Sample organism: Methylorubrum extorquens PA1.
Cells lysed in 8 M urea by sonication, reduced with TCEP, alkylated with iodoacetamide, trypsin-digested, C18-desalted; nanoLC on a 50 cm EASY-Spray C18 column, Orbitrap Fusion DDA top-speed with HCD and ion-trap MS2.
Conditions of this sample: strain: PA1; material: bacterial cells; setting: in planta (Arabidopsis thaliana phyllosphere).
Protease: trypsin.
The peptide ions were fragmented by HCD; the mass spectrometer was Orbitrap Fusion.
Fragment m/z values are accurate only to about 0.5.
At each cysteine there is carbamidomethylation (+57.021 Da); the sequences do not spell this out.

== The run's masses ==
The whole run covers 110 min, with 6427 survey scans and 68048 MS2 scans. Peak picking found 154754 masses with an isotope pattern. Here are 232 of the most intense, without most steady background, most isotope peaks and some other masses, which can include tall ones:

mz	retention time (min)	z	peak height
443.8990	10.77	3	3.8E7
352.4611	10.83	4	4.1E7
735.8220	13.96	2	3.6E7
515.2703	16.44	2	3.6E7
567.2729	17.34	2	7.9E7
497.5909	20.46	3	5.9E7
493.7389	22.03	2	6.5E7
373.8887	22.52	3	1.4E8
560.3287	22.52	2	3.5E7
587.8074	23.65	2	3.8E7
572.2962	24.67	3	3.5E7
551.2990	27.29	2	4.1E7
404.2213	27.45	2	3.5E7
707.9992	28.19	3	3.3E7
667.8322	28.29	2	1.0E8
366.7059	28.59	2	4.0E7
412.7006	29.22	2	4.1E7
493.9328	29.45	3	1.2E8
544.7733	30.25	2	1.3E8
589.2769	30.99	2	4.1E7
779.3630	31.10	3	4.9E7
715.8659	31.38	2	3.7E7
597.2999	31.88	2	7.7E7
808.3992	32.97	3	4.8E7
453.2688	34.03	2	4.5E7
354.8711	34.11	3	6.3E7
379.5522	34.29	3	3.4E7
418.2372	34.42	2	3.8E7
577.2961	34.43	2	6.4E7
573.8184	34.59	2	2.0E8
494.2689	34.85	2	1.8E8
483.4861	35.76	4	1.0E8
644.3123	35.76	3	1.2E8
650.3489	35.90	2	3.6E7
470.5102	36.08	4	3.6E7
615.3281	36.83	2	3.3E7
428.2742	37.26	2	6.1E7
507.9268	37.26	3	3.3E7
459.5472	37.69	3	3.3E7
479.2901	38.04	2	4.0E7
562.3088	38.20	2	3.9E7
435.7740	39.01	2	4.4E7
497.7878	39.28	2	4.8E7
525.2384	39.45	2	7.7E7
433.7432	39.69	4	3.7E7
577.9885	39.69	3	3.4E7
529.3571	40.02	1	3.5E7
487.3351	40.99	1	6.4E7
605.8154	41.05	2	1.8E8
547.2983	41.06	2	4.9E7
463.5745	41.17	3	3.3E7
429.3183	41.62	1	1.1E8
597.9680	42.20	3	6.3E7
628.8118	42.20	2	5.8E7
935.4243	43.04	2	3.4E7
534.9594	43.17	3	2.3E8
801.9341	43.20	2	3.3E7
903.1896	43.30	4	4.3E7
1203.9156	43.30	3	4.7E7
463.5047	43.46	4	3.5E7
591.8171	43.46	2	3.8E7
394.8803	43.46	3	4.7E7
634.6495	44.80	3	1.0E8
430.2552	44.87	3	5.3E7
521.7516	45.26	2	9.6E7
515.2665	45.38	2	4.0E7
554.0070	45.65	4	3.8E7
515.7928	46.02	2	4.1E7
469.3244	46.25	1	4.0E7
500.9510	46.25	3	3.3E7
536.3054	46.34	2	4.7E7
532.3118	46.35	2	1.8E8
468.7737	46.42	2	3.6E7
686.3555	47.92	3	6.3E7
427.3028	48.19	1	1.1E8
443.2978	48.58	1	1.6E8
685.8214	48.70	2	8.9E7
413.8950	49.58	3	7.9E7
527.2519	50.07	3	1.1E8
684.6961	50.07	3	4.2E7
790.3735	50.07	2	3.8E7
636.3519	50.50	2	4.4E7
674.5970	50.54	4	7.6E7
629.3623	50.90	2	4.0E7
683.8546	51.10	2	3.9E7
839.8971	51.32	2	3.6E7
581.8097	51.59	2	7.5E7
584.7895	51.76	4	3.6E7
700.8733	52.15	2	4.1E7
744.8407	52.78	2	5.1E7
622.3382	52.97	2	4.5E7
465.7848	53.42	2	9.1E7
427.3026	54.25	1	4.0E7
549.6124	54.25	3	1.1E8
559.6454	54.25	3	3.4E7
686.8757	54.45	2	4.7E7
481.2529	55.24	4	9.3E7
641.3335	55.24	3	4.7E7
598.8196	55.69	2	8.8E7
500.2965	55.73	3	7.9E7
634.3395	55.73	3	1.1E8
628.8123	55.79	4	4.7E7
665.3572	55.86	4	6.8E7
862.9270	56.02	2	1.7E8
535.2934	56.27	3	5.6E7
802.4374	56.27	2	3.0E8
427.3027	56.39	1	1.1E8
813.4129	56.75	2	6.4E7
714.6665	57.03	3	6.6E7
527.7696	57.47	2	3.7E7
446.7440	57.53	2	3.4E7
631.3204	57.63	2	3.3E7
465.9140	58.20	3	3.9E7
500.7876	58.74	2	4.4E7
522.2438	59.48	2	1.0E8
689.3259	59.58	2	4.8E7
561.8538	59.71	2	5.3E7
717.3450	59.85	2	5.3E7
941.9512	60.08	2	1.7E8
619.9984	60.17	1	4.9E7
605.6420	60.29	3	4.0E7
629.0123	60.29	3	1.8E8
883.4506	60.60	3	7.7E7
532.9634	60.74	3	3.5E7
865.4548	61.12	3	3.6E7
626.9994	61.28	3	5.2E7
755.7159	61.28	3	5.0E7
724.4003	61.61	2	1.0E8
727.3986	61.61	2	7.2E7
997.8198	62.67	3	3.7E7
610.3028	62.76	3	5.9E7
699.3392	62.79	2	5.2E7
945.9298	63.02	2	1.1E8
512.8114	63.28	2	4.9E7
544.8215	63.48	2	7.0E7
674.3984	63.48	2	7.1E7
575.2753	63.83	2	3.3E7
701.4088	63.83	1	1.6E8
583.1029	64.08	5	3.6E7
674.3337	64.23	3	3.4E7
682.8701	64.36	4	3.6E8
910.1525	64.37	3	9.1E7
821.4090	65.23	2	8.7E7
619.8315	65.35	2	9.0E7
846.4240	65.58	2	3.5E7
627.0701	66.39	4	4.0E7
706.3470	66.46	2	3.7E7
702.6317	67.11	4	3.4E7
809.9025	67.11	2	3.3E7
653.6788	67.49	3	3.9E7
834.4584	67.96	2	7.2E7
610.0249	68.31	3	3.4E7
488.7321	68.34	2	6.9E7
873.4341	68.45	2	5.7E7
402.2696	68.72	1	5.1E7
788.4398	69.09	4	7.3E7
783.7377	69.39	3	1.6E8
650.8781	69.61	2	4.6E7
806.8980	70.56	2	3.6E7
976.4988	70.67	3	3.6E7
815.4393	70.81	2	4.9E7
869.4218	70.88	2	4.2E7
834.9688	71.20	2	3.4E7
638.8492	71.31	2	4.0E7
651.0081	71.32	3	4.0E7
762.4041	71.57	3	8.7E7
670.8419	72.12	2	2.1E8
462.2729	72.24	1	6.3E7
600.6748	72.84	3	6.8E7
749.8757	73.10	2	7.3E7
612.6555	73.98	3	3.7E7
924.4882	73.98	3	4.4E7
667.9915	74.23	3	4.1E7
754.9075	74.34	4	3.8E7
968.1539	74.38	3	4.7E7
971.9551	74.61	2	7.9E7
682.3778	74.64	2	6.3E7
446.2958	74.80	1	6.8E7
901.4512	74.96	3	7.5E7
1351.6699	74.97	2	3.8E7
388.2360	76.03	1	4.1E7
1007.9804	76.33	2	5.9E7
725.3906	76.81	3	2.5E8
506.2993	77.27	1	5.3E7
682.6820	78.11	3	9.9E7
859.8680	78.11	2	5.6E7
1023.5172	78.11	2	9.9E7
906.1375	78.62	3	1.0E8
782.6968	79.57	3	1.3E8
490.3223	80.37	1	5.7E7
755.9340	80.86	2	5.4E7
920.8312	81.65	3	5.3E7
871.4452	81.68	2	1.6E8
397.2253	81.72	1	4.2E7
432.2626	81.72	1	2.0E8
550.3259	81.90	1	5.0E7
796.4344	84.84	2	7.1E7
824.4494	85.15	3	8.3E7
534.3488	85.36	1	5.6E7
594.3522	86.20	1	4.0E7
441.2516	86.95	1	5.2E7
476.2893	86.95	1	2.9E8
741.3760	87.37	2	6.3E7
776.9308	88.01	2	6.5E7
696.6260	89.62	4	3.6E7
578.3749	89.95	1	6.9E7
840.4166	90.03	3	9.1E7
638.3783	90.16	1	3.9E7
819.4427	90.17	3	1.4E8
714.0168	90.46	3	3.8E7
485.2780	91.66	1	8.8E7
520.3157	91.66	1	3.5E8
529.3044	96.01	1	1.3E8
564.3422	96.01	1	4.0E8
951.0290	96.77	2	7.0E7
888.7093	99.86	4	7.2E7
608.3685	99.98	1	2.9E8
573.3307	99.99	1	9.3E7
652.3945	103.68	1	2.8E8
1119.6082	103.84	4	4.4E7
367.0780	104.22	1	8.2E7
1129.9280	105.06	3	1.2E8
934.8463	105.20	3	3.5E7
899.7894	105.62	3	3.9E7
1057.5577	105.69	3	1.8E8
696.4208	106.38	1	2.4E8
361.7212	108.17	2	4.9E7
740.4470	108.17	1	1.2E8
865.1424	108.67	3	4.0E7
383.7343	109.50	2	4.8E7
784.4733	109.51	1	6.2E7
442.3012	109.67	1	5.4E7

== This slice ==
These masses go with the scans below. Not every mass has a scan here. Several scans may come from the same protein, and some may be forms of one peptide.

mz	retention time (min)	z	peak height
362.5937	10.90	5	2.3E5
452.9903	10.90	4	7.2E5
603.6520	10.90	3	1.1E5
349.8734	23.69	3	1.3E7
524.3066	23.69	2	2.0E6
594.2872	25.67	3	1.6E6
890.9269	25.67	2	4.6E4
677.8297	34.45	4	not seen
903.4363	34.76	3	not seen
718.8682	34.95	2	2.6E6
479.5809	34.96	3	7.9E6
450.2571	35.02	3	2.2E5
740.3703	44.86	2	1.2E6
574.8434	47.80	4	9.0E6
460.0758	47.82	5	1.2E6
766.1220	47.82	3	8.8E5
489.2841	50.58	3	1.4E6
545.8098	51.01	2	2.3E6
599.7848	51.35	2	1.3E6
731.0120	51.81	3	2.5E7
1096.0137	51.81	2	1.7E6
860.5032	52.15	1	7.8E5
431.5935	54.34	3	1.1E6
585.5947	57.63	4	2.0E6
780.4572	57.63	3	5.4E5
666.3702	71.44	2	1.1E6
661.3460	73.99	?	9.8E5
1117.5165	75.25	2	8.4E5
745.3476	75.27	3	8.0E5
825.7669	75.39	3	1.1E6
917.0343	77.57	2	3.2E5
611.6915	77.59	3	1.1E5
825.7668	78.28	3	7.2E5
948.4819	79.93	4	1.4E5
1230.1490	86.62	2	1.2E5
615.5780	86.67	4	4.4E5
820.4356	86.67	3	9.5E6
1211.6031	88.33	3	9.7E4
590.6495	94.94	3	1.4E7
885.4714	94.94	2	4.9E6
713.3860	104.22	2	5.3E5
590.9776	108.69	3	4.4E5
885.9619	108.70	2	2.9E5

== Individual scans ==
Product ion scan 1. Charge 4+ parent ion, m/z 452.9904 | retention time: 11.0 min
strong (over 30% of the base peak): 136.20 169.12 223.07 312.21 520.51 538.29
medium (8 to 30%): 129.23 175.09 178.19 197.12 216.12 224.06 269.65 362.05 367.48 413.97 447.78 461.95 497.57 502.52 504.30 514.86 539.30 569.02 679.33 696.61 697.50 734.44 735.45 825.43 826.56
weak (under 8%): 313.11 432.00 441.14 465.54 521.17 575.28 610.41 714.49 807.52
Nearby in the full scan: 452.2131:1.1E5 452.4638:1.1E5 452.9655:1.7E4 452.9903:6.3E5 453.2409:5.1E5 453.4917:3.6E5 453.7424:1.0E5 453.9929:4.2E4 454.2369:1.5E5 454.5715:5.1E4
Labelled peaks: 175.09 = y1 +R, 312.21 = y2 +H, 441.14 = y3 +E, 538.29 = y4 +P, 269.65 = y4^2, 734.44 = y6 +PV, 432.00 = y7^2 +K, 520.51 = y13^3, 521.17 = y4-17, 362.05 = b3-18, 465.54 = b8-18^2, 223.07 = a2, 136.20 = imm. Y, 539.30 = y4+i, 735.45 = y6+i
Best match: SYEQRPVSKPVPEHR
Certainty: 99%
From: Uncharacterized protein (TK0001_5205, A0A1P8QK16, Methylorubrum extorquens)

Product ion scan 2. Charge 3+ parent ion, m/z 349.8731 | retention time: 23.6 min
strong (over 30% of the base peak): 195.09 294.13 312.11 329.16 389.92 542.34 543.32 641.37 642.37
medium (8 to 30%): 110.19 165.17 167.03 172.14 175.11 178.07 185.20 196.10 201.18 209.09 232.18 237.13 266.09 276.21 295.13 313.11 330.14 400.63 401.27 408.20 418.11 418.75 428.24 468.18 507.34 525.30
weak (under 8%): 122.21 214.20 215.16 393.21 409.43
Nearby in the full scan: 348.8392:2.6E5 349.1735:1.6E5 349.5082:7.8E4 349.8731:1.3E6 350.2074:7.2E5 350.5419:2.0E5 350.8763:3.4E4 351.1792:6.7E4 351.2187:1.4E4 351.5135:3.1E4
Labelled peaks: 175.11 = y1 +R, 232.18 = y2 +G, 329.16 = y3 +P, 165.17 = y3^2, 428.24 = y4 +V, 542.34 = y5 +N, 641.37 = y6 +V, 389.92 = y7^2 +H, 418.11 = y8^2 +G, 214.20 = y2-18, 525.30 = y5-17, 185.20 = a2, 110.19 = imm. H, 543.32 = y5+i, 642.37 = y6+i
Best match: IVGHVNVPGR
Certainty: 99%
From: NAD(P) transhydrogenase subunit alpha part 1 (KEC54_15500, A0AAX3WBF7, Methylorubrum extorquens)

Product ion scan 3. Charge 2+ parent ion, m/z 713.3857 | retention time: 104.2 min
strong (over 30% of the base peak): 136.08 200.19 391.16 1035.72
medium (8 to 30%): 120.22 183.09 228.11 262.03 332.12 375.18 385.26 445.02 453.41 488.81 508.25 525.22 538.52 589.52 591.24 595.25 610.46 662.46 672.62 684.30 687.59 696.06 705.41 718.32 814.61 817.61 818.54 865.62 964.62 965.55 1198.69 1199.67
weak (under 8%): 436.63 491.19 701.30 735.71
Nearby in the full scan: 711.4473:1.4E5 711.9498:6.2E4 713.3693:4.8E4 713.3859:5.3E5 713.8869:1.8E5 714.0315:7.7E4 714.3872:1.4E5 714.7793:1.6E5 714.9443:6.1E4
Labelled peaks: 262.03 = y2 +DK, 375.18 = y3 +I, 589.52 = y5 +TL, 718.32 = y6 +E, 817.61 = y7 +V, 964.62 = y8 +F, 1035.72 = y9 +A, 1198.69 = y10 +Y, 228.11 = b2 +NL, 391.16 = b3 +Y, 701.30 = y6-17, 445.02 = b4-17, 591.24 = b5-18, 200.19 = a2, 120.22 = imm. F, 136.08 = imm. Y, 818.54 = y7+i, 965.55 = y8+i, 1199.67 = y10+i
Best match: NLYAFVETLIDK
Certainty: 99%
From: NAD(P) transhydrogenase subunit alpha part 1 (KEC54_15500, A0AAX3WBF7, Methylorubrum extorquens)

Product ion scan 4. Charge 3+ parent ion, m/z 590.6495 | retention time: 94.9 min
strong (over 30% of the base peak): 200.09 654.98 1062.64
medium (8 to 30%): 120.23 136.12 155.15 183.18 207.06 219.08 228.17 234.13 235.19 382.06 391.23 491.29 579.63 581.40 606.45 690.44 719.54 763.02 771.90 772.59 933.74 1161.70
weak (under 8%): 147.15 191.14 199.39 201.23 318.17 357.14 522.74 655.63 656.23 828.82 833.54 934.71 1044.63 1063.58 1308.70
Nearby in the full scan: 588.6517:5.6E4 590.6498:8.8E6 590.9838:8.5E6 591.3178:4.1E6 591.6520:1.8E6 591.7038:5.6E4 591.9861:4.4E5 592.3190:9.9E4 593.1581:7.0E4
Relative to scan 3, the neutral mass is about 344.17 Da heavier. Recurring here: scan 3's b2 and b3. Moved by the same mass: that scan's y2 to 606.45 (y5 here), y3 to 719.54 (y6 here), y5 to 933.74 (y8 here), y6 to 1062.64 (y9 here), y7 to 1161.70 (y10 here).
Labelled peaks: 147.15 = y1 +K, 234.13 = y2 +S, 491.29 = y4 +KE, 606.45 = y5 +D, 719.54 = y6 +I, 933.74 = y8 +TL, 1062.64 = y9 +E, 1161.70 = y10 +V, 1308.70 = y11 +F, 654.98 = y11^2, 771.90 = y13^2 +YA, 828.82 = y14^2 +L, 228.17 = b2 +NL, 391.23 = b3 +Y, 1044.63 = y9-18, 522.74 = y9-18^2, 382.06 = y10-18^3, 763.02 = y13-18^2, 200.09 = a2, 581.40 = y10^2 or a5, 690.44 = y12^2 or b6-18, 120.23 = imm. F, 136.12 = imm. Y, 934.71 = y8+i, 1063.58 = y9+i
Best match: NLYAFVETLIDKESK
Certainty: 99%
From: NAD(P) transhydrogenase subunit alpha part 1 (KEC54_15500, A0AAX3WBF7, Methylorubrum extorquens)

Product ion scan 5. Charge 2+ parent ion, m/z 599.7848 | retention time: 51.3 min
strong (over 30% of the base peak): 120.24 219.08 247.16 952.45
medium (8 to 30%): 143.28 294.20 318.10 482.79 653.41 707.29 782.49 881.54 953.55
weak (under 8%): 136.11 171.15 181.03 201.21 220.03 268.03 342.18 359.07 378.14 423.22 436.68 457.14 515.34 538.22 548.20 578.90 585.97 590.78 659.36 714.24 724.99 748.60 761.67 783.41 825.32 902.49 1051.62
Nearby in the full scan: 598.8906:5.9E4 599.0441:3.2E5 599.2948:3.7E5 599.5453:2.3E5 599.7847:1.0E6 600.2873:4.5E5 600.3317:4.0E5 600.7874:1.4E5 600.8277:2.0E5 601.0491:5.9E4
Labelled peaks: 294.20 = y2 +FK, 423.22 = y3 +E, 538.22 = y4 +D, 653.41 = y5 +D, 782.49 = y6 +E, 881.54 = y7 +V, 952.45 = y8 +A, 1051.62 = y9 +V, 247.16 = b2 +FV, 318.10 = b3 +A, 219.08 = a2, 590.78 = prec-18^2, 783.41 = y6+i, 953.55 = y8+i
Best match: FVAVEDDEFK
Certainty: 99%
From: NAD(P) transhydrogenase subunit alpha part 1 (KEC54_15500, A0AAX3WBF7, Methylorubrum extorquens)

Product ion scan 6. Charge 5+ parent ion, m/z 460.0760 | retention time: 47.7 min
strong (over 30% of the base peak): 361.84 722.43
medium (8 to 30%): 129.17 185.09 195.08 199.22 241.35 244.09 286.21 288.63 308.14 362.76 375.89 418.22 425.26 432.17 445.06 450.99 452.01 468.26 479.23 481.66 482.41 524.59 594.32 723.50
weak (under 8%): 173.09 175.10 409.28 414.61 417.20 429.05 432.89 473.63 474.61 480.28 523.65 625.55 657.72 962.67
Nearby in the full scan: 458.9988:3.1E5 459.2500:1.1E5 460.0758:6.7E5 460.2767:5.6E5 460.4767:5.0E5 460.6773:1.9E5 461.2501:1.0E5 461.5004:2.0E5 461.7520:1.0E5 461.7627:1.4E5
Labelled peaks: 244.09 = y2 +PK, 625.55 = y6, 722.43 = y7 +P, 361.84 = y7^2, 418.22 = y8^2 +I, 195.08 = b2 +GH, 308.14 = b3 +I, 375.89 = b7^2, 432.17 = b8^2 +I, 962.67 = b9 +V, 481.66 = b9^2, 129.17 = y1-18, 723.50 = y7+i
Best match: GHIAKQDIVITTALIPGRPAPK
Certainty: 90%
From: NAD(P) transhydrogenase subunit alpha part 1 (KEC54_15500, A0AAX3WBF7, Methylorubrum extorquens)

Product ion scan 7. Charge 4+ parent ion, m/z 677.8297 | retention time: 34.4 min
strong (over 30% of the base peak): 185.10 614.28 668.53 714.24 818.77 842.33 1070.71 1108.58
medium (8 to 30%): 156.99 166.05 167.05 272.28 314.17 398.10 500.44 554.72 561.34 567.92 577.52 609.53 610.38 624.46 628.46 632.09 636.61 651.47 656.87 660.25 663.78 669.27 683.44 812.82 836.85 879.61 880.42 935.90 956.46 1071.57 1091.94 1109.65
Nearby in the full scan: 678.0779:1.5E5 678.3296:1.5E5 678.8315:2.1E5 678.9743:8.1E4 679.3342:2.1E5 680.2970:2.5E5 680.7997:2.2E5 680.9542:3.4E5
Labelled peaks: 272.28 = y2 +PR, 628.46 = y10^2, 879.61 = y15^2, 935.90 = y16^2 +I, 624.46 = y16^3, 1070.71 = y19^2 +PGD, 714.24 = y19^3, 818.77 = y22^3 +PSE, 842.33 = y23^3 +A, 185.10 = b2 +SP, 156.99 = a2 or y1-18, 567.92 = b13-18^2 or y14^3
Best match: SPAPSEPGDIGSGWDKEKPSREEPR
Certainty: 90%
From: Uncharacterized protein (TK0001_5205, A0A1P8QK16, Methylorubrum extorquens)

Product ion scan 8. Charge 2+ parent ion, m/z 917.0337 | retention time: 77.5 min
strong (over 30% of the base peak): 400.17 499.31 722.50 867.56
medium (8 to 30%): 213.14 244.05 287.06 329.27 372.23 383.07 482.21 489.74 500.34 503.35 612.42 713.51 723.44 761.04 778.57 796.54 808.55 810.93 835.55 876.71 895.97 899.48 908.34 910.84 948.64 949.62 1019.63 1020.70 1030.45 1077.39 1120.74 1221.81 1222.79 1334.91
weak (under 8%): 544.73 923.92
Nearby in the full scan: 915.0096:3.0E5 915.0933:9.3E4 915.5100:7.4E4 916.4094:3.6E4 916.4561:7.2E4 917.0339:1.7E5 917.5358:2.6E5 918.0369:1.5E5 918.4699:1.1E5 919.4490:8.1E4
Labelled peaks: 722.50 = y7, 835.55 = y8 +I, 948.64 = y9 +L, 1019.63 = y10 +A, 1120.74 = y11 +T, 1221.81 = y12 +T, 1334.91 = y13 +I, 287.06 = b2 +[+43.0058]-QD, 400.17 = b3 +I, 499.31 = b4 +V, 612.42 = b5 +I, 713.51 = b6 +T, 383.07 = b3-17, 482.21 = b4-17, 796.54 = b7-18, 867.56 = b8-18, 372.23 = a3, 908.34 = prec-18^2, 500.34 = b4+i, 723.44 = y7+i, 949.62 = y9+i, 1222.79 = y12+i
Best match: [+43.0058]-QDIVITTALIPGRPAPK
Certainty: 90%
From: NAD(P) transhydrogenase subunit alpha part 1 (KEC54_15500, A0AAX3WBF7, Methylorubrum extorquens)

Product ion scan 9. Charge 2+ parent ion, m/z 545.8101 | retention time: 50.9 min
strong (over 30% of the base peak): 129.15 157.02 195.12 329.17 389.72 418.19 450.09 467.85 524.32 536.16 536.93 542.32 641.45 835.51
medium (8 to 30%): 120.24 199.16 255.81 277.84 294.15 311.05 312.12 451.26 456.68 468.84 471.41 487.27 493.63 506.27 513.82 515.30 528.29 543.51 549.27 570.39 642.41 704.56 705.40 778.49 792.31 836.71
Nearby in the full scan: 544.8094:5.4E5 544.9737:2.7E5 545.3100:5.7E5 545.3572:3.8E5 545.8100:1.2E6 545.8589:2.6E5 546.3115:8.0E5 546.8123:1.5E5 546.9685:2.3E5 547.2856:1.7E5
Relative to scan 2, the neutral mass is about 43.01 Da heavier. Recurring here: scan 2's y3, y5, y6, y7^2 and y8^2.
Labelled peaks: 329.17 = y3 +PGR, 542.32 = y5 +NV, 641.45 = y6 +V, 778.49 = y7 +H, 389.72 = y7^2, 835.51 = y8 +G, 418.19 = y8^2, 467.85 = y9^2 +V, 157.02 = b1 +[+43.0058]-I, 450.09 = b4 +VGH, 549.27 = b5 +V, 311.05 = y3-18, 312.12 = y3-17, 129.15 = a1, 536.93 = prec-18^2, 543.51 = y5+i, 642.41 = y6+i
Best match: [+43.0058]-IVGHVNVPGR
Certainty: 85%
From: NAD(P) transhydrogenase subunit alpha part 1 (KEC54_15500, A0AAX3WBF7, Methylorubrum extorquens)

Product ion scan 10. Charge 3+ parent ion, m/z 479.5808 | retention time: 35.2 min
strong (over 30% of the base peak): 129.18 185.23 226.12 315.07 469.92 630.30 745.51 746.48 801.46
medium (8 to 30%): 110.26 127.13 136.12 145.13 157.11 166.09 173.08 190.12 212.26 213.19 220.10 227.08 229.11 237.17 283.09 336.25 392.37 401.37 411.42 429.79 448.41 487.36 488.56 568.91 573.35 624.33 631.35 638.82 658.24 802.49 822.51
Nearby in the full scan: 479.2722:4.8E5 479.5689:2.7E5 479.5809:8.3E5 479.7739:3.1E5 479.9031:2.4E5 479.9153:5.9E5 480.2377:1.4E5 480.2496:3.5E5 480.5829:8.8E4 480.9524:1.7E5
Labelled peaks: 315.07 = y3 +PKA, 801.46 = y7, 401.37 = y7^2, 469.92 = y8^2 +H, 568.91 = y10^2 +VV, 173.08 = b2 +DG, 573.35 = y5-17, 283.09 = b3-18, 145.13 = a2, 110.26 = imm. H, 802.49 = y7+i
Best match: DGQVVHPNFQPKA
Certainty: 90%
From: NAD(P) transhydrogenase subunit alpha part 1 (KEC54_15500, A0AAX3WBF7, Methylorubrum extorquens)

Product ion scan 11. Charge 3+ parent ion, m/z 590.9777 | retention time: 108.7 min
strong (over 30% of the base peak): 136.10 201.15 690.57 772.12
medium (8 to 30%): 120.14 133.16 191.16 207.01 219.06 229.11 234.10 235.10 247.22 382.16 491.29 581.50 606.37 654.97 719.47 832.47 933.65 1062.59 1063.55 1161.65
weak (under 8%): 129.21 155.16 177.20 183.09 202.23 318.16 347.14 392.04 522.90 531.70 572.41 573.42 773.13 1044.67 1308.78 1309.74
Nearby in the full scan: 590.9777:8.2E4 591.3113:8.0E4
Against scan 4, the neutral mass is about 0.98 Da heavier. Recurring here: scan 4's y5, y6, y8, y9, y10, y11, y11^2 and y13^2.
Labelled peaks: 234.10 = y2 +SK, 491.29 = y4 +KE, 606.37 = y5 +D, 719.47 = y6 +I, 832.47 = y7 +L, 933.65 = y8 +T, 1062.59 = y9 +E, 531.70 = y9^2, 1161.65 = y10 +V, 581.50 = y10^2, 1308.78 = y11 +F, 654.97 = y11^2, 690.57 = y12^2 +A, 772.12 = y13^2 +Y, 229.11 = b2 +N[+0.9840]L, 392.04 = b3 +Y, 129.21 = y1-18, 522.90 = y9-18^2, 572.41 = y10-18^2, 201.15 = a2, 120.14 = imm. F, 136.10 = imm. Y, 1063.55 = y9+i, 1309.74 = y11+i
Best match: N[+0.9840]LYAFVETLIDKESK
Certainty: 95%
From: NAD(P) transhydrogenase subunit alpha part 1 (KEC54_15500, A0AAX3WBF7, Methylorubrum extorquens)

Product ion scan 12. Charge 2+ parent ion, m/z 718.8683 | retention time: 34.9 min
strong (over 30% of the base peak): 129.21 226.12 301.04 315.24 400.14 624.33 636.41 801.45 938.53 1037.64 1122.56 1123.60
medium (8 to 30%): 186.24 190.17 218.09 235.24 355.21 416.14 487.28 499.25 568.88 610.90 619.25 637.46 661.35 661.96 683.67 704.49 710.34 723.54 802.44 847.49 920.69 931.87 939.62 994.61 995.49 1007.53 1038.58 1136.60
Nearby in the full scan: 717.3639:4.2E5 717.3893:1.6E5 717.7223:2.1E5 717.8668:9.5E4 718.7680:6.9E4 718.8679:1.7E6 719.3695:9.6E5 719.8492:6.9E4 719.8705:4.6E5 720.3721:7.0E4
The same neutral mass as scan 10, at another charge and at about the same time. Shared peaks include scan 10's y3, y7 and y10^2.
Labelled peaks: 218.09 = y2 +KA, 315.24 = y3 +P, 704.49 = y6 +NFQ, 801.45 = y7 +P, 938.53 = y8 +H, 1037.64 = y9 +V, 1136.60 = y10 +V, 568.88 = y10^2, 661.35 = y12^2 +GQ, 301.04 = b3 +DGQ, 400.14 = b4 +V, 499.25 = b5 +V, 636.41 = b6 +H, 847.49 = b8 +PN, 994.61 = b9 +F, 1122.56 = b10 +Q, 619.25 = b6-17, 637.46 = b6+i, 802.44 = y7+i, 939.62 = y8+i, 995.49 = b9+i, 1038.58 = y9+i, 1123.60 = b10+i
Best match: DGQVVHPNFQPKA
Certainty: 99%
From: NAD(P) transhydrogenase subunit alpha part 1 (KEC54_15500, A0AAX3WBF7, Methylorubrum extorquens)

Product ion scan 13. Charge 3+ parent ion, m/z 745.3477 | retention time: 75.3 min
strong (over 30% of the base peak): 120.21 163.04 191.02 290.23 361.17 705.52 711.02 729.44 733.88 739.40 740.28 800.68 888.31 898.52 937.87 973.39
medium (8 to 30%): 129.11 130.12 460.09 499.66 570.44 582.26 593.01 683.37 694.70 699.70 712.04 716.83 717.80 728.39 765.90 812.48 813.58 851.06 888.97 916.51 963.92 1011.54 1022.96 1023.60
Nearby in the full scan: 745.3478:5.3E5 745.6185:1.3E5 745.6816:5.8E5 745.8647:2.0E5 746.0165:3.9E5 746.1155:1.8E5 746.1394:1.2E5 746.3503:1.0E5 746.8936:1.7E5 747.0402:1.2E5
Labelled peaks: 582.26 = y6, 683.37 = y7 +T, 812.48 = y8 +E, 1011.54 = y10 +QA, 570.44 = y11^2 +K, 765.90 = y14^2 +DEF, 888.31 = y16^2 +ED, 937.87 = y17^2 +V, 973.39 = y18^2 +A, 1022.96 = y19^2 +V, 191.02 = b1 +[+43.0058]-F, 290.23 = b2 +V, 361.17 = b3 +A, 460.09 = b4 +V, 129.11 = y1-18, 130.12 = y1-17, 963.92 = y18-18^2, 163.04 = a1, 739.40 = prec-18^3, 120.21 = imm. F
Best match: [+43.0058]-FVAVEDDEFKQAETSGGYAK
Certainty: 90%
From: NAD(P) transhydrogenase subunit alpha part 1 (KEC54_15500, A0AAX3WBF7, Methylorubrum extorquens)

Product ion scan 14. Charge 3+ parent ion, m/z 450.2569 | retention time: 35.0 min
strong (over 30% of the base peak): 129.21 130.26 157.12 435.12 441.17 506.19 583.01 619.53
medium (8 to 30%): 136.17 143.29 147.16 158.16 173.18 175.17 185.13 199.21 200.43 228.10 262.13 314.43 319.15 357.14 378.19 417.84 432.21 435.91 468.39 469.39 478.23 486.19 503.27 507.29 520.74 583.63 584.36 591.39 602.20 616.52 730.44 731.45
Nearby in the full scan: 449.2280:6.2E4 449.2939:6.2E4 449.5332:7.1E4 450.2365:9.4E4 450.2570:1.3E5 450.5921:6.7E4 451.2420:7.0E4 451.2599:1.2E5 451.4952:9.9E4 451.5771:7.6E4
Labelled peaks: 147.16 = y1 +K, 262.13 = y2 +D, 503.27 = y4 +KL, 616.52 = y5 +I, 730.44 = y6 +N, 435.12 = b3 +RYD, 506.19 = b4 +A, 478.23 = a4, 129.21 = a1 or y1-18, 136.17 = imm. Y, 507.29 = b4+i, 731.45 = y6+i
Best match: RYDAINIKLDK
Certainty: 90%
From: Dipeptide epimerase (ycjG, A0A2N9AQX3, Methylorubrum extorquens)

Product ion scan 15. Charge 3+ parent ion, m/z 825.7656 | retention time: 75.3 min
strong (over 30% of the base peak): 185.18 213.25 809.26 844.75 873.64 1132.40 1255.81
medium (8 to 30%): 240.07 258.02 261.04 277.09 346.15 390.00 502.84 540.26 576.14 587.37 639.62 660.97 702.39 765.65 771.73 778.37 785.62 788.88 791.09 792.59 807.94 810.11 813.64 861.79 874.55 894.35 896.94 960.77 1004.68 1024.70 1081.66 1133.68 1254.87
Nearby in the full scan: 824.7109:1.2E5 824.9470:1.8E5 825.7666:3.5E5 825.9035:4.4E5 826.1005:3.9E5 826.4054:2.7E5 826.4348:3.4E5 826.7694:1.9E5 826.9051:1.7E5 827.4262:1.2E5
Labelled peaks: 587.37 = y5, 702.39 = y6 +D, 1254.87 = y12, 765.65 = y14^2 +M[+15.9949]K, 809.26 = y15^2 +S, 844.75 = y16^2 +A, 894.35 = y17^2 +V, 1132.40 = y21^2, 213.25 = b2 +LV, 540.26 = b5-18, 185.18 = a2
Best match: LVSEEMVASM[+15.9949]KPGSVLVDLAVER
Certainty: 85%
From: NAD(P) transhydrogenase subunit alpha part 1 (KEC54_15500, A0AAX3WBF7, Methylorubrum extorquens)

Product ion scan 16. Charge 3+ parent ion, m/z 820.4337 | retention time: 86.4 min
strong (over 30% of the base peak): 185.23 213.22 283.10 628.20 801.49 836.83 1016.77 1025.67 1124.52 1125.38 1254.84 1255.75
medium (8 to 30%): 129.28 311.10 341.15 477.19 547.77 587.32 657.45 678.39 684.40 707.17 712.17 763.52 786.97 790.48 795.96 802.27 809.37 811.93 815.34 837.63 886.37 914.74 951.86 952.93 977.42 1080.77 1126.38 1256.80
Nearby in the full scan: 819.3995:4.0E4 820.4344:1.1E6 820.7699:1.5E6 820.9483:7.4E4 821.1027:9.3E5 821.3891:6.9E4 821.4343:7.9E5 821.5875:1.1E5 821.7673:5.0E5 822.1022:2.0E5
Against scan 15, this peptide measures about 16.00 Da lighter. Shared peaks include scan 15's b2, y5 and y12. Shifted by that mass, divided by the ion's charge: scan 15's y16^2 to 836.83, y17^2 to 886.37, y21^2 to 1124.52.
Labelled peaks: 587.32 = y5, 801.49 = y7 +VD, 914.74 = y8 +L, 1254.84 = y12, 628.20 = y12^2, 836.83 = y16^2, 886.37 = y17^2 +V, 951.86 = y18^2 +M, 1080.77 = y20^2 +EE, 1124.52 = y21^2 +S, 213.22 = b2 +LV, 684.40 = y6-18, 185.23 = a2, 1255.75 = y12+i
Best match: LVSEEMVASMKPGSVLVDLAVER
Certainty: 90%
From: NAD(P) transhydrogenase subunit alpha part 1 (KEC54_15500, A0AAX3WBF7, Methylorubrum extorquens)

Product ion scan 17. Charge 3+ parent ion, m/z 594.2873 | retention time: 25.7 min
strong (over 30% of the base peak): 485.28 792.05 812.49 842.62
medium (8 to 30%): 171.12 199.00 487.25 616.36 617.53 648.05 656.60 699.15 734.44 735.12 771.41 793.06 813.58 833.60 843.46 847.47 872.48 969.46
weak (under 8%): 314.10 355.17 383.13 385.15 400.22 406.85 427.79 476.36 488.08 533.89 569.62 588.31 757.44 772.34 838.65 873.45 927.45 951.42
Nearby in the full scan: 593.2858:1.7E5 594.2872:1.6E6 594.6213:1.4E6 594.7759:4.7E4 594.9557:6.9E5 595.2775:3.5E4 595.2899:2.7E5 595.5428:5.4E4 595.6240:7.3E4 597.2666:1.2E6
Labelled peaks: 400.22 = y4, 487.25 = y5 +S, 616.36 = y6 +E, 812.49 = y8 +PV, 406.85 = y8^2, 927.45 = y9 +D, 699.15 = y13^2, 734.44 = y14^2 +A, 792.05 = y15^2 +D, 842.62 = y16^2 +T, 199.00 = b2 +PT, 314.10 = b3 +D, 385.15 = b4 +A, 427.79 = b8^2, 969.46 = b9 +D, 485.28 = b9^2, 533.89 = b10^2 +P, 648.05 = b12^2 +VE, 383.13 = y4-17, 833.60 = y16-18^2, 951.42 = b9-18, 476.36 = b9-18^2, 171.12 = a2, 588.31 = prec-18^3, 488.08 = y5+i, 617.53 = y6+i, 813.58 = y8+i
Best match: PTDATRPDDPVESPGAR
Certainty: 99%
From: Uncharacterized protein (TK0001_5205, A0A1P8QK16, Methylorubrum extorquens)

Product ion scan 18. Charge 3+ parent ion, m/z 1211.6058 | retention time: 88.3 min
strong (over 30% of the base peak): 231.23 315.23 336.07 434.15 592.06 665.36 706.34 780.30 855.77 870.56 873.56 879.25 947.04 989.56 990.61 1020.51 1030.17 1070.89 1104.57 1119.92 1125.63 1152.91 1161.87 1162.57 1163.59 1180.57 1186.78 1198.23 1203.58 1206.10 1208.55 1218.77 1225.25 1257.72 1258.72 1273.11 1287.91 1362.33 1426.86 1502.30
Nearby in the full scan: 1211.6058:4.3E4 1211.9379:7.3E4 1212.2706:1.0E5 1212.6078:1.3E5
Labelled peaks: 706.34 = y6, 989.56 = y9 +PDA, 1104.57 = y10 +D, 315.23 = b3 +TGR, 1186.78 = b12, 1257.72 = b13 +A, 1180.57 = b24^2, 990.61 = y9+i
Best match: TGRPAYELAGVAAPAPVTTAYTLSLGDPDAMEEAAR
Certainty: 60%
From: Dipeptide epimerase (ycjG, A0A2N9AQX3, Methylorubrum extorquens), if the peptide is right

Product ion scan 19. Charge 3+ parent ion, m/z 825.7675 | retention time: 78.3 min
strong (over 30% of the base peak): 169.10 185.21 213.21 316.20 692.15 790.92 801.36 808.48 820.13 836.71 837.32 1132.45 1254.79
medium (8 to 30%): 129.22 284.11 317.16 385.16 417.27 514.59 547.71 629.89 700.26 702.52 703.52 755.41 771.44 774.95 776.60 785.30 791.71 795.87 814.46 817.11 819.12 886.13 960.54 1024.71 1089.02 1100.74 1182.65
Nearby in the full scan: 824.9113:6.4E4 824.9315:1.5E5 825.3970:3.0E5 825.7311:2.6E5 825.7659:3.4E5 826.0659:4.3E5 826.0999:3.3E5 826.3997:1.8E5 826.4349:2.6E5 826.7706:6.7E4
The same precursor as scan 15, but 3 min later. A modification may sit on another residue here, which would move the fragments between the two sites. Shared peaks include scan 15's b2, y6, y12 and y21^2.
Labelled peaks: 702.52 = y6, 1100.74 = y10, 1254.79 = y12 +PG, 692.15 = y13^2 +K, 836.71 = y16^2 +ASM, 886.13 = y17^2 +V, 1089.02 = y20^2 +EEM[+15.9949], 1132.45 = y21^2 +S, 755.41 = y21^3, 213.21 = b2 +LV, 185.21 = a2, 801.36 = y15^2 or y7, 820.13 = prec-18^3
Best match: LVSEEM[+15.9949]VASMKPGSVLVDLAVER
Certainty: 80%
Other contenders: LVSEEMVASM[+15.9949]KPGSVLVDLAVER - 10%
Localization is not certain.
From: NAD(P) transhydrogenase subunit alpha part 1 (KEC54_15500, A0AAX3WBF7, Methylorubrum extorquens)

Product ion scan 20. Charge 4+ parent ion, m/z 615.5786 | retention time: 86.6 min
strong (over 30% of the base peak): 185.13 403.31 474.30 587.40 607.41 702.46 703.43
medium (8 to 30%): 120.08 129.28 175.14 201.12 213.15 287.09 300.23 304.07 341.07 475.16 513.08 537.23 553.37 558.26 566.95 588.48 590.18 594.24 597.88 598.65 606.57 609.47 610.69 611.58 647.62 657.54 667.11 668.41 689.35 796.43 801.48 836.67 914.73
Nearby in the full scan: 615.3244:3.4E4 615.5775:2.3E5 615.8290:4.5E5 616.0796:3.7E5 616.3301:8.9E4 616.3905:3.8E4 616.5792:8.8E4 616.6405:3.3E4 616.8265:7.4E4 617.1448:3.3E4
The same neutral mass as scan 16, in a different charge state and at about the same time. Shared peaks include that scan's b2, y5, y7 and y16^2.
Labelled peaks: 175.14 = y1 +R, 304.07 = y2 +E, 403.31 = y3 +V, 474.30 = y4 +A, 587.40 = y5 +L, 702.46 = y6 +D, 801.48 = y7 +V, 836.67 = y16^2, 213.15 = b2 +LV, 300.23 = b3 +S, 558.26 = b5 +EE, 689.35 = b6 +M, 185.13 = a2, 475.16 = y4+i, 588.48 = y5+i, 703.43 = y6+i
Best match: LVSEEMVASMKPGSVLVDLAVER
Certainty: 99%
From: NAD(P) transhydrogenase subunit alpha part 1 (KEC54_15500, A0AAX3WBF7, Methylorubrum extorquens)

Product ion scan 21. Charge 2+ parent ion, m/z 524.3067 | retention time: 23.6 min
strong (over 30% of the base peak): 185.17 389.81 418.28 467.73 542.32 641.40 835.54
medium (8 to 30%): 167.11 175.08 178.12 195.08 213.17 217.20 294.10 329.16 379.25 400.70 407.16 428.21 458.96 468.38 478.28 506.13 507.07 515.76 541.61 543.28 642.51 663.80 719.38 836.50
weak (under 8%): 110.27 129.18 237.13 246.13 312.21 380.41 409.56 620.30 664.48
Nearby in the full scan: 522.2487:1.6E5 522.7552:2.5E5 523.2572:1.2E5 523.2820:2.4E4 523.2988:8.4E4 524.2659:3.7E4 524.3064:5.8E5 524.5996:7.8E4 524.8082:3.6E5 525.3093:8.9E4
The same neutral mass as scan 2, in a different charge state and at about the same time. Shared peaks include scan 2's y1, y3, y4, y5, y6, y7^2 and y8^2.
Labelled peaks: 175.08 = y1 +R, 329.16 = y3 +PG, 428.21 = y4 +V, 542.32 = y5 +N, 641.40 = y6 +V, 389.81 = y7^2 +H, 835.54 = y8 +G, 418.28 = y8^2, 467.73 = y9^2 +V, 213.17 = b2 +IV, 407.16 = b4 +GH, 506.13 = b5 +V, 620.30 = b6 +N, 719.38 = b7 +V, 312.21 = y3-17, 195.08 = b2-18, 185.17 = a2, 379.25 = a4, 478.28 = a5, 543.28 = y5+i, 642.51 = y6+i, 836.50 = y8+i
Best match: IVGHVNVPGR
Certainty: 99%
From: NAD(P) transhydrogenase subunit alpha part 1 (KEC54_15500, A0AAX3WBF7, Methylorubrum extorquens)

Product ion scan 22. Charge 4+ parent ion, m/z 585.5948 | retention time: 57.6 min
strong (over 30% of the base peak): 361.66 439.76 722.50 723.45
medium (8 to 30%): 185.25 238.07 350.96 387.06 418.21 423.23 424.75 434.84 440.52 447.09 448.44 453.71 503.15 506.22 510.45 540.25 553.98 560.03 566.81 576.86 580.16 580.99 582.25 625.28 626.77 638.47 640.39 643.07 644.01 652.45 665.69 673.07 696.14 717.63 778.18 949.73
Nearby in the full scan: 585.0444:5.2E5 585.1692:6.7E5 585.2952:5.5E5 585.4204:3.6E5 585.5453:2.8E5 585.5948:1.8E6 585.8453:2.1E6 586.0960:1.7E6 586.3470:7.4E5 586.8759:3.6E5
Relative to scan 6, the neutral mass is about 43.01 Da heavier. Shared peaks include scan 6's y6, y7 and y7^2. Shifted by that mass, divided by the ion's charge: that scan's b2 to 238.07, b8^2 to 453.71.
Labelled peaks: 625.28 = y6, 722.50 = y7 +P, 361.66 = y7^2, 717.63 = y14^2, 640.39 = y18^3, 238.07 = b2 +[+43.0058]-GH, 453.71 = b8^2, 560.03 = b10^2 +VI, 540.25 = b15^3, 439.76 = y13-18^3, 510.45 = y10^2 or y15-18^3, 723.45 = y7+i
Best match: [+43.0058]-GHIAKQDIVITTALIPGRPAPK
Certainty: 85%
From: NAD(P) transhydrogenase subunit alpha part 1 (KEC54_15500, A0AAX3WBF7, Methylorubrum extorquens)

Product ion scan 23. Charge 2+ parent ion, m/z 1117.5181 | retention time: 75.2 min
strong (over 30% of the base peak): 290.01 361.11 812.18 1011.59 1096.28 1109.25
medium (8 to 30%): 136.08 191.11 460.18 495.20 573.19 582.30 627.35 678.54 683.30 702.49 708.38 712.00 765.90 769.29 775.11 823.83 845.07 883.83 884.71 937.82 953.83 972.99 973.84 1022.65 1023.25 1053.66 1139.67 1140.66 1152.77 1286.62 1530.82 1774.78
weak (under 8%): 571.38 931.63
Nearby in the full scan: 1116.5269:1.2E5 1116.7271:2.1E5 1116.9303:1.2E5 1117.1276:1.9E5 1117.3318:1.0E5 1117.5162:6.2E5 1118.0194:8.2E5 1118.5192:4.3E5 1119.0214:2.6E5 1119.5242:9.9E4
Same neutral mass as scan 13, at another charge and at about the same time. Shared peaks include that scan's y6, y7, y8, y10, y14^2, y17^2, y18^2 and y19^2.
Labelled peaks: 495.20 = y5, 582.30 = y6 +S, 683.30 = y7 +T, 812.18 = y8 +E, 1011.59 = y10 +QA, 1139.67 = y11 +K, 1286.62 = y12 +F, 708.38 = y13^2 +E, 1530.82 = y14 +D, 765.90 = y14^2, 823.83 = y15^2 +D, 1774.78 = y16 +E, 937.82 = y17^2 +V, 972.99 = y18^2 +A, 1022.65 = y19^2 +V, 191.11 = b1 +[+43.0058]-F, 290.01 = b2 +V, 361.11 = b3 +A, 460.18 = b4 +V, 712.00 = b12^2, 571.38 = b5-18, 136.08 = imm. Y, 1140.66 = y11+i
Best match: [+43.0058]-FVAVEDDEFKQAETSGGYAK
Certainty: 85%
From: NAD(P) transhydrogenase subunit alpha part 1 (KEC54_15500, A0AAX3WBF7, Methylorubrum extorquens)

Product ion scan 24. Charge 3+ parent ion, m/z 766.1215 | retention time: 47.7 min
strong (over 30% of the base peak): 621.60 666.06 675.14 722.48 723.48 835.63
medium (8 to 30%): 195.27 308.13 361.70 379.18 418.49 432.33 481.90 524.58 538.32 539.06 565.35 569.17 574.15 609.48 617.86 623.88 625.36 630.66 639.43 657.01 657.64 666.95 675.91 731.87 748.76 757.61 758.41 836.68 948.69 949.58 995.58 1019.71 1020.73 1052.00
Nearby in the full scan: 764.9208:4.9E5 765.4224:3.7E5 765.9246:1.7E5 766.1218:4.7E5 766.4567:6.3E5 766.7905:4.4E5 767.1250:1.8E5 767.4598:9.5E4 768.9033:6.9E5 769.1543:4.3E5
Same neutral mass as scan 6, at another charge and at about the same time. Shared peaks include that scan's b2, b3, b8^2, b9^2, y6, y7 and y8^2.
Labelled peaks: 625.36 = y6, 722.48 = y7 +P, 835.63 = y8 +I, 418.49 = y8^2, 948.69 = y9 +L, 1019.71 = y10 +A, 995.58 = y19^2, 1052.00 = y20^2 +I, 195.27 = b2 +GH, 308.13 = b3 +I, 379.18 = b4 +A, 432.33 = b8^2, 481.90 = b9^2 +V, 538.32 = b10^2 +I, 639.43 = b12^2 +TT, 675.14 = b13^2 +A, 731.87 = b14^2 +L, 630.66 = b12-18^2, 666.06 = b13-18^2, 723.48 = y7+i, 949.58 = y9+i, 1020.73 = y10+i
Best match: GHIAKQDIVITTALIPGRPAPK
Certainty: 99%
From: NAD(P) transhydrogenase subunit alpha part 1 (KEC54_15500, A0AAX3WBF7, Methylorubrum extorquens)

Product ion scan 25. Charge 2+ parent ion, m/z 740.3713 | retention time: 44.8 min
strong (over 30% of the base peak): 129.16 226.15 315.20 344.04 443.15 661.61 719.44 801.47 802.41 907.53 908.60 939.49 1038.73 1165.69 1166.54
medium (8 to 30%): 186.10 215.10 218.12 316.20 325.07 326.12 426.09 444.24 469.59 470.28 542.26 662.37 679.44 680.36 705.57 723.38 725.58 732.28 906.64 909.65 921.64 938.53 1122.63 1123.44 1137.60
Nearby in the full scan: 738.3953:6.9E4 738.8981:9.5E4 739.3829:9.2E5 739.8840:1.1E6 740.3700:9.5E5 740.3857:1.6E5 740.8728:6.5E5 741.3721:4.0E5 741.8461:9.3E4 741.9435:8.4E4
Labelled peaks: 218.12 = y2 +KA, 315.20 = y3 +P, 801.47 = y7, 938.53 = y8 +H, 661.61 = y12^2, 344.04 = b3 +[+43.0058]-DGQ, 542.26 = b5 +VV, 679.44 = b6 +H, 1165.69 = b10, 326.12 = b3-18, 426.09 = b4-17, 1137.60 = a10, 443.15 = b4 or y4
Best match: [+43.0058]-DGQVVHPNFQPKA
Certainty: 35%
From: NAD(P) transhydrogenase subunit alpha part 1 (KEC54_15500, A0AAX3WBF7, Methylorubrum extorquens), if the peptide is right

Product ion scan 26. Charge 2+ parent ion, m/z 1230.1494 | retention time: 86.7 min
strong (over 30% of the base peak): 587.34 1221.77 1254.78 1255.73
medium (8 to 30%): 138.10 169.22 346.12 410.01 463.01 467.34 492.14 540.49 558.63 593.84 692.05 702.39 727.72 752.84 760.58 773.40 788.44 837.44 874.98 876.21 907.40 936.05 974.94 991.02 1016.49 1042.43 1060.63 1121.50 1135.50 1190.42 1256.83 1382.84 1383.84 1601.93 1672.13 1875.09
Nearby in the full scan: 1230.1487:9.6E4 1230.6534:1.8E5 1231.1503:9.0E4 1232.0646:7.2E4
Same neutral mass as scan 20, at another charge and at about the same time. Recurring here: scan 20's b5, y5 and y6.
Labelled peaks: 587.34 = y5, 702.39 = y6 +D, 1254.78 = y12, 1382.84 = y13 +K, 692.05 = y13^2, 1672.13 = y16 +ASM, 1016.49 = y19^2 +EMV, 558.63 = b5, 788.44 = b7 +MV, 773.40 = b15^2, 540.49 = b5-18, 760.58 = a7, 1255.73 = y12+i
Best match: LVSEEMVASMKPGSVLVDLAVER
Certainty: 90%
From: NAD(P) transhydrogenase subunit alpha part 1 (KEC54_15500, A0AAX3WBF7, Methylorubrum extorquens)

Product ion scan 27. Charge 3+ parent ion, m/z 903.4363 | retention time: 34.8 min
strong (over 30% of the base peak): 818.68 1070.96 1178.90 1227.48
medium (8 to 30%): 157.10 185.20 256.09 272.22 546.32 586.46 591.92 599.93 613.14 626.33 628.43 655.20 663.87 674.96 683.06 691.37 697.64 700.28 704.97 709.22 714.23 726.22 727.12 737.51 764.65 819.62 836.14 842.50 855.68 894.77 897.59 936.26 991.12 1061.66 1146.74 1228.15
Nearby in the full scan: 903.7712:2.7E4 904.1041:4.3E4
The same neutral mass as scan 7, in a different charge state and at about the same time. Recurring here: scan 7's b2, y2, y10^2, y16^2, y19^2, y19^3 and y22^3.
Labelled peaks: 272.22 = y2 +PR, 628.43 = y10^2, 936.26 = y16^2, 1070.96 = y19^2 +PGD, 714.23 = y19^3, 1178.90 = y21^2 +SE, 1227.48 = y22^2 +P, 818.68 = y22^3, 185.20 = b2 +SP, 256.09 = b3 +A, 1061.66 = y19-18^2, 157.10 = a2 or y1-18, 897.59 = prec-18^3
Best match: SPAPSEPGDIGSGWDKEKPSREEPR
Certainty: 90%
From: Uncharacterized protein (TK0001_5205, A0A1P8QK16, Methylorubrum extorquens)

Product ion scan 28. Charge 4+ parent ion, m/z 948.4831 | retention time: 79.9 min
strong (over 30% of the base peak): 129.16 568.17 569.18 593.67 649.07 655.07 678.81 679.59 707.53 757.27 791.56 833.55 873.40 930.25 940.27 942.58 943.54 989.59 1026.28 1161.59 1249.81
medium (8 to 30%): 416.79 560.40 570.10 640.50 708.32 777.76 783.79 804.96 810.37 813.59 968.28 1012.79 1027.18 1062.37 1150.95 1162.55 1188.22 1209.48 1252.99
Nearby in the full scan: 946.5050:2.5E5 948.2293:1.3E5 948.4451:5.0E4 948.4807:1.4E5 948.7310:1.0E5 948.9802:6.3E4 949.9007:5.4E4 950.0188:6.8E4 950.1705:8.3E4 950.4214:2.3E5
Labelled peaks: 989.59 = y9, 1161.59 = y11 +GD, 568.17 = b5, 707.53 = b14^2, 791.56 = b16^2 +PA, 593.67 = b18^3 +PV, 940.27 = b19^2 +T, 1026.28 = b21^2 +TA, 810.37 = b24^3 +YTL, 129.16 = a1, 1162.55 = y11+i
Best match: RTGRPAYELAGVAAPAPVTTAYTLSLGDPDAMEEAAR picked at isotope +2
Certainty: 80%
From: Dipeptide epimerase (ycjG, A0A2N9AQX3, Methylorubrum extorquens), if the peptide is right

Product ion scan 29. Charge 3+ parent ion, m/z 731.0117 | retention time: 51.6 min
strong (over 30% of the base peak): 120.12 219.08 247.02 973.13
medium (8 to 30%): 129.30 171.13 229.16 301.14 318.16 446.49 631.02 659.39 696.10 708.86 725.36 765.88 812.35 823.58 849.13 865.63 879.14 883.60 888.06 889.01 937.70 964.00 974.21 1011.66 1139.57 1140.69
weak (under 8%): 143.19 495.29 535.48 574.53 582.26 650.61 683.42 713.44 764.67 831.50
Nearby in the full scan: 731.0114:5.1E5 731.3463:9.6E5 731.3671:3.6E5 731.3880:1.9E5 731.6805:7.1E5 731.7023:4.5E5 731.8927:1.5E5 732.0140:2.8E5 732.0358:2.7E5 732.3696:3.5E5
Against scan 13, this peptide measures about 43.01 Da lighter. Recurring here: scan 13's y6, y7, y8, y14^2, y16^2, y17^2 and y18^2. Moved by the same mass: that scan's b2 to 247.02, b3 to 318.16.
Labelled peaks: 495.29 = y5, 582.26 = y6 +S, 683.42 = y7 +T, 812.35 = y8 +E, 1139.57 = y11 +KQA, 765.88 = y14^2 +DEF, 823.58 = y15^2 +D, 888.06 = y16^2 +E, 937.70 = y17^2 +V, 973.13 = y18^2 +A, 247.02 = b2 +FV, 318.16 = b3 +A, 849.13 = b15^2, 964.00 = y18-18^2, 229.16 = b2-18, 301.14 = b3-17, 219.08 = a2, 725.36 = prec-18^3, 120.12 = imm. F
Best match: FVAVEDDEFKQAETSGGYAK
Certainty: 99%
From: NAD(P) transhydrogenase subunit alpha part 1 (KEC54_15500, A0AAX3WBF7, Methylorubrum extorquens)

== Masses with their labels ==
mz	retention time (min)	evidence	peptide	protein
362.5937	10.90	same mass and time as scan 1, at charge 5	SYEQRPVSKPVPEHR	Uncharacterized protein (A0A1P8QK16)
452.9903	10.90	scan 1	SYEQRPVSKPVPEHR	Uncharacterized protein (A0A1P8QK16)
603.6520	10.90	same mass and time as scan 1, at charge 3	SYEQRPVSKPVPEHR	Uncharacterized protein (A0A1P8QK16)
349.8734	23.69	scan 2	IVGHVNVPGR	NAD(P) transhydrogenase subunit alpha part 1 (A0AAX3WBF7)
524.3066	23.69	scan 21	IVGHVNVPGR	NAD(P) transhydrogenase subunit alpha part 1 (A0AAX3WBF7)
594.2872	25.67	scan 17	PTDATRPDDPVESPGAR	Uncharacterized protein (A0A1P8QK16)
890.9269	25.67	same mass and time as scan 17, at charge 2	PTDATRPDDPVESPGAR	Uncharacterized protein (A0A1P8QK16)
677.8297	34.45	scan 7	SPAPSEPGDIGSGWDKEKPSREEPR	Uncharacterized protein (A0A1P8QK16)
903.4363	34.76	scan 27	SPAPSEPGDIGSGWDKEKPSREEPR	Uncharacterized protein (A0A1P8QK16)
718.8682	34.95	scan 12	DGQVVHPNFQPKA	NAD(P) transhydrogenase subunit alpha part 1 (A0AAX3WBF7)
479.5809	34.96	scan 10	DGQVVHPNFQPKA	NAD(P) transhydrogenase subunit alpha part 1 (A0AAX3WBF7)
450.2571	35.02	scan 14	RYDAINIKLDK	ycjG
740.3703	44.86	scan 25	[+43.0058]-DGQVVHPNFQPKA (only a guess)	NAD(P) transhydrogenase subunit alpha part 1 (A0AAX3WBF7), if the peptide is right
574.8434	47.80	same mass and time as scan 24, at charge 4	GHIAKQDIVITTALIPGRPAPK	NAD(P) transhydrogenase subunit alpha part 1 (A0AAX3WBF7)
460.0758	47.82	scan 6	GHIAKQDIVITTALIPGRPAPK	NAD(P) transhydrogenase subunit alpha part 1 (A0AAX3WBF7)
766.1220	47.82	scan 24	GHIAKQDIVITTALIPGRPAPK	NAD(P) transhydrogenase subunit alpha part 1 (A0AAX3WBF7)
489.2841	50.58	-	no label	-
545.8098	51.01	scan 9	[+43.0058]-IVGHVNVPGR	NAD(P) transhydrogenase subunit alpha part 1 (A0AAX3WBF7)
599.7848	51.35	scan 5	FVAVEDDEFK	NAD(P) transhydrogenase subunit alpha part 1 (A0AAX3WBF7)
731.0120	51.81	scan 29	FVAVEDDEFKQAETSGGYAK	NAD(P) transhydrogenase subunit alpha part 1 (A0AAX3WBF7)
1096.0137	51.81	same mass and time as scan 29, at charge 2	FVAVEDDEFKQAETSGGYAK	NAD(P) transhydrogenase subunit alpha part 1 (A0AAX3WBF7)
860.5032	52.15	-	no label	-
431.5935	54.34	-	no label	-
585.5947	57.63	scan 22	[+43.0058]-GHIAKQDIVITTALIPGRPAPK	NAD(P) transhydrogenase subunit alpha part 1 (A0AAX3WBF7)
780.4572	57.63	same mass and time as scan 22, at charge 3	[+43.0058]-GHIAKQDIVITTALIPGRPAPK	NAD(P) transhydrogenase subunit alpha part 1 (A0AAX3WBF7)
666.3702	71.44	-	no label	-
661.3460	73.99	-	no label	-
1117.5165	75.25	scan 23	[+43.0058]-FVAVEDDEFKQAETSGGYAK	NAD(P) transhydrogenase subunit alpha part 1 (A0AAX3WBF7)
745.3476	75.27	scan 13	[+43.0058]-FVAVEDDEFKQAETSGGYAK	NAD(P) transhydrogenase subunit alpha part 1 (A0AAX3WBF7)
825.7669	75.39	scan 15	LVSEEMVASM[+15.9949]KPGSVLVDLAVER	NAD(P) transhydrogenase subunit alpha part 1 (A0AAX3WBF7)
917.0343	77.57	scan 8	[+43.0058]-QDIVITTALIPGRPAPK	NAD(P) transhydrogenase subunit alpha part 1 (A0AAX3WBF7)
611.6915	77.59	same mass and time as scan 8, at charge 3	[+43.0058]-QDIVITTALIPGRPAPK	NAD(P) transhydrogenase subunit alpha part 1 (A0AAX3WBF7)
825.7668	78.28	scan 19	LVSEEM[+15.9949]VASMKPGSVLVDLAVER (site uncertain)	NAD(P) transhydrogenase subunit alpha part 1 (A0AAX3WBF7)
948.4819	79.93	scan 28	RTGRPAYELAGVAAPAPVTTAYTLSLGDPDAMEEAAR picked at isotope +2 (uncertain)	ycjG, if the peptide is right
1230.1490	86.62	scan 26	LVSEEMVASMKPGSVLVDLAVER	NAD(P) transhydrogenase subunit alpha part 1 (A0AAX3WBF7)
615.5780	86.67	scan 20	LVSEEMVASMKPGSVLVDLAVER	NAD(P) transhydrogenase subunit alpha part 1 (A0AAX3WBF7)
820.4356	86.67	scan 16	LVSEEMVASMKPGSVLVDLAVER	NAD(P) transhydrogenase subunit alpha part 1 (A0AAX3WBF7)
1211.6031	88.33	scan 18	TGRPAYELAGVAAPAPVTTAYTLSLGDPDAMEEAAR (uncertain)	ycjG, if the peptide is right
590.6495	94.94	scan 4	NLYAFVETLIDKESK	NAD(P) transhydrogenase subunit alpha part 1 (A0AAX3WBF7)
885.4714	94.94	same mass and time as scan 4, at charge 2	NLYAFVETLIDKESK	NAD(P) transhydrogenase subunit alpha part 1 (A0AAX3WBF7)
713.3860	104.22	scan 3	NLYAFVETLIDK	NAD(P) transhydrogenase subunit alpha part 1 (A0AAX3WBF7)
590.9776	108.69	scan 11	N[+0.9840]LYAFVETLIDKESK	NAD(P) transhydrogenase subunit alpha part 1 (A0AAX3WBF7)
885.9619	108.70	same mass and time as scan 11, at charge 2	N[+0.9840]LYAFVETLIDKESK	NAD(P) transhydrogenase subunit alpha part 1 (A0AAX3WBF7)

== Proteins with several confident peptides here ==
- Scans 1, 7, 17 and 27: 3 peptides of Uncharacterized protein (TK0001_5205, A0A1P8QK16, Methylorubrum extorquens). These scans cover residues 3-59 of its 69 residues.
- Scans 2, 3, 4, 5, 6, 8, 9, 10, 11, 12, 13, 15, 16, 19, 20, 21, 22, 23, 24, 26 and 29: 9 peptides of NAD(P) transhydrogenase subunit alpha part 1 (KEC54_15500, A0AAX3WBF7, Methylorubrum extorquens). These scans cover residues 213-232, 248-292, 313-322, 334-348 and 367-379 of its 379 residues. Scan 25 may belong here too.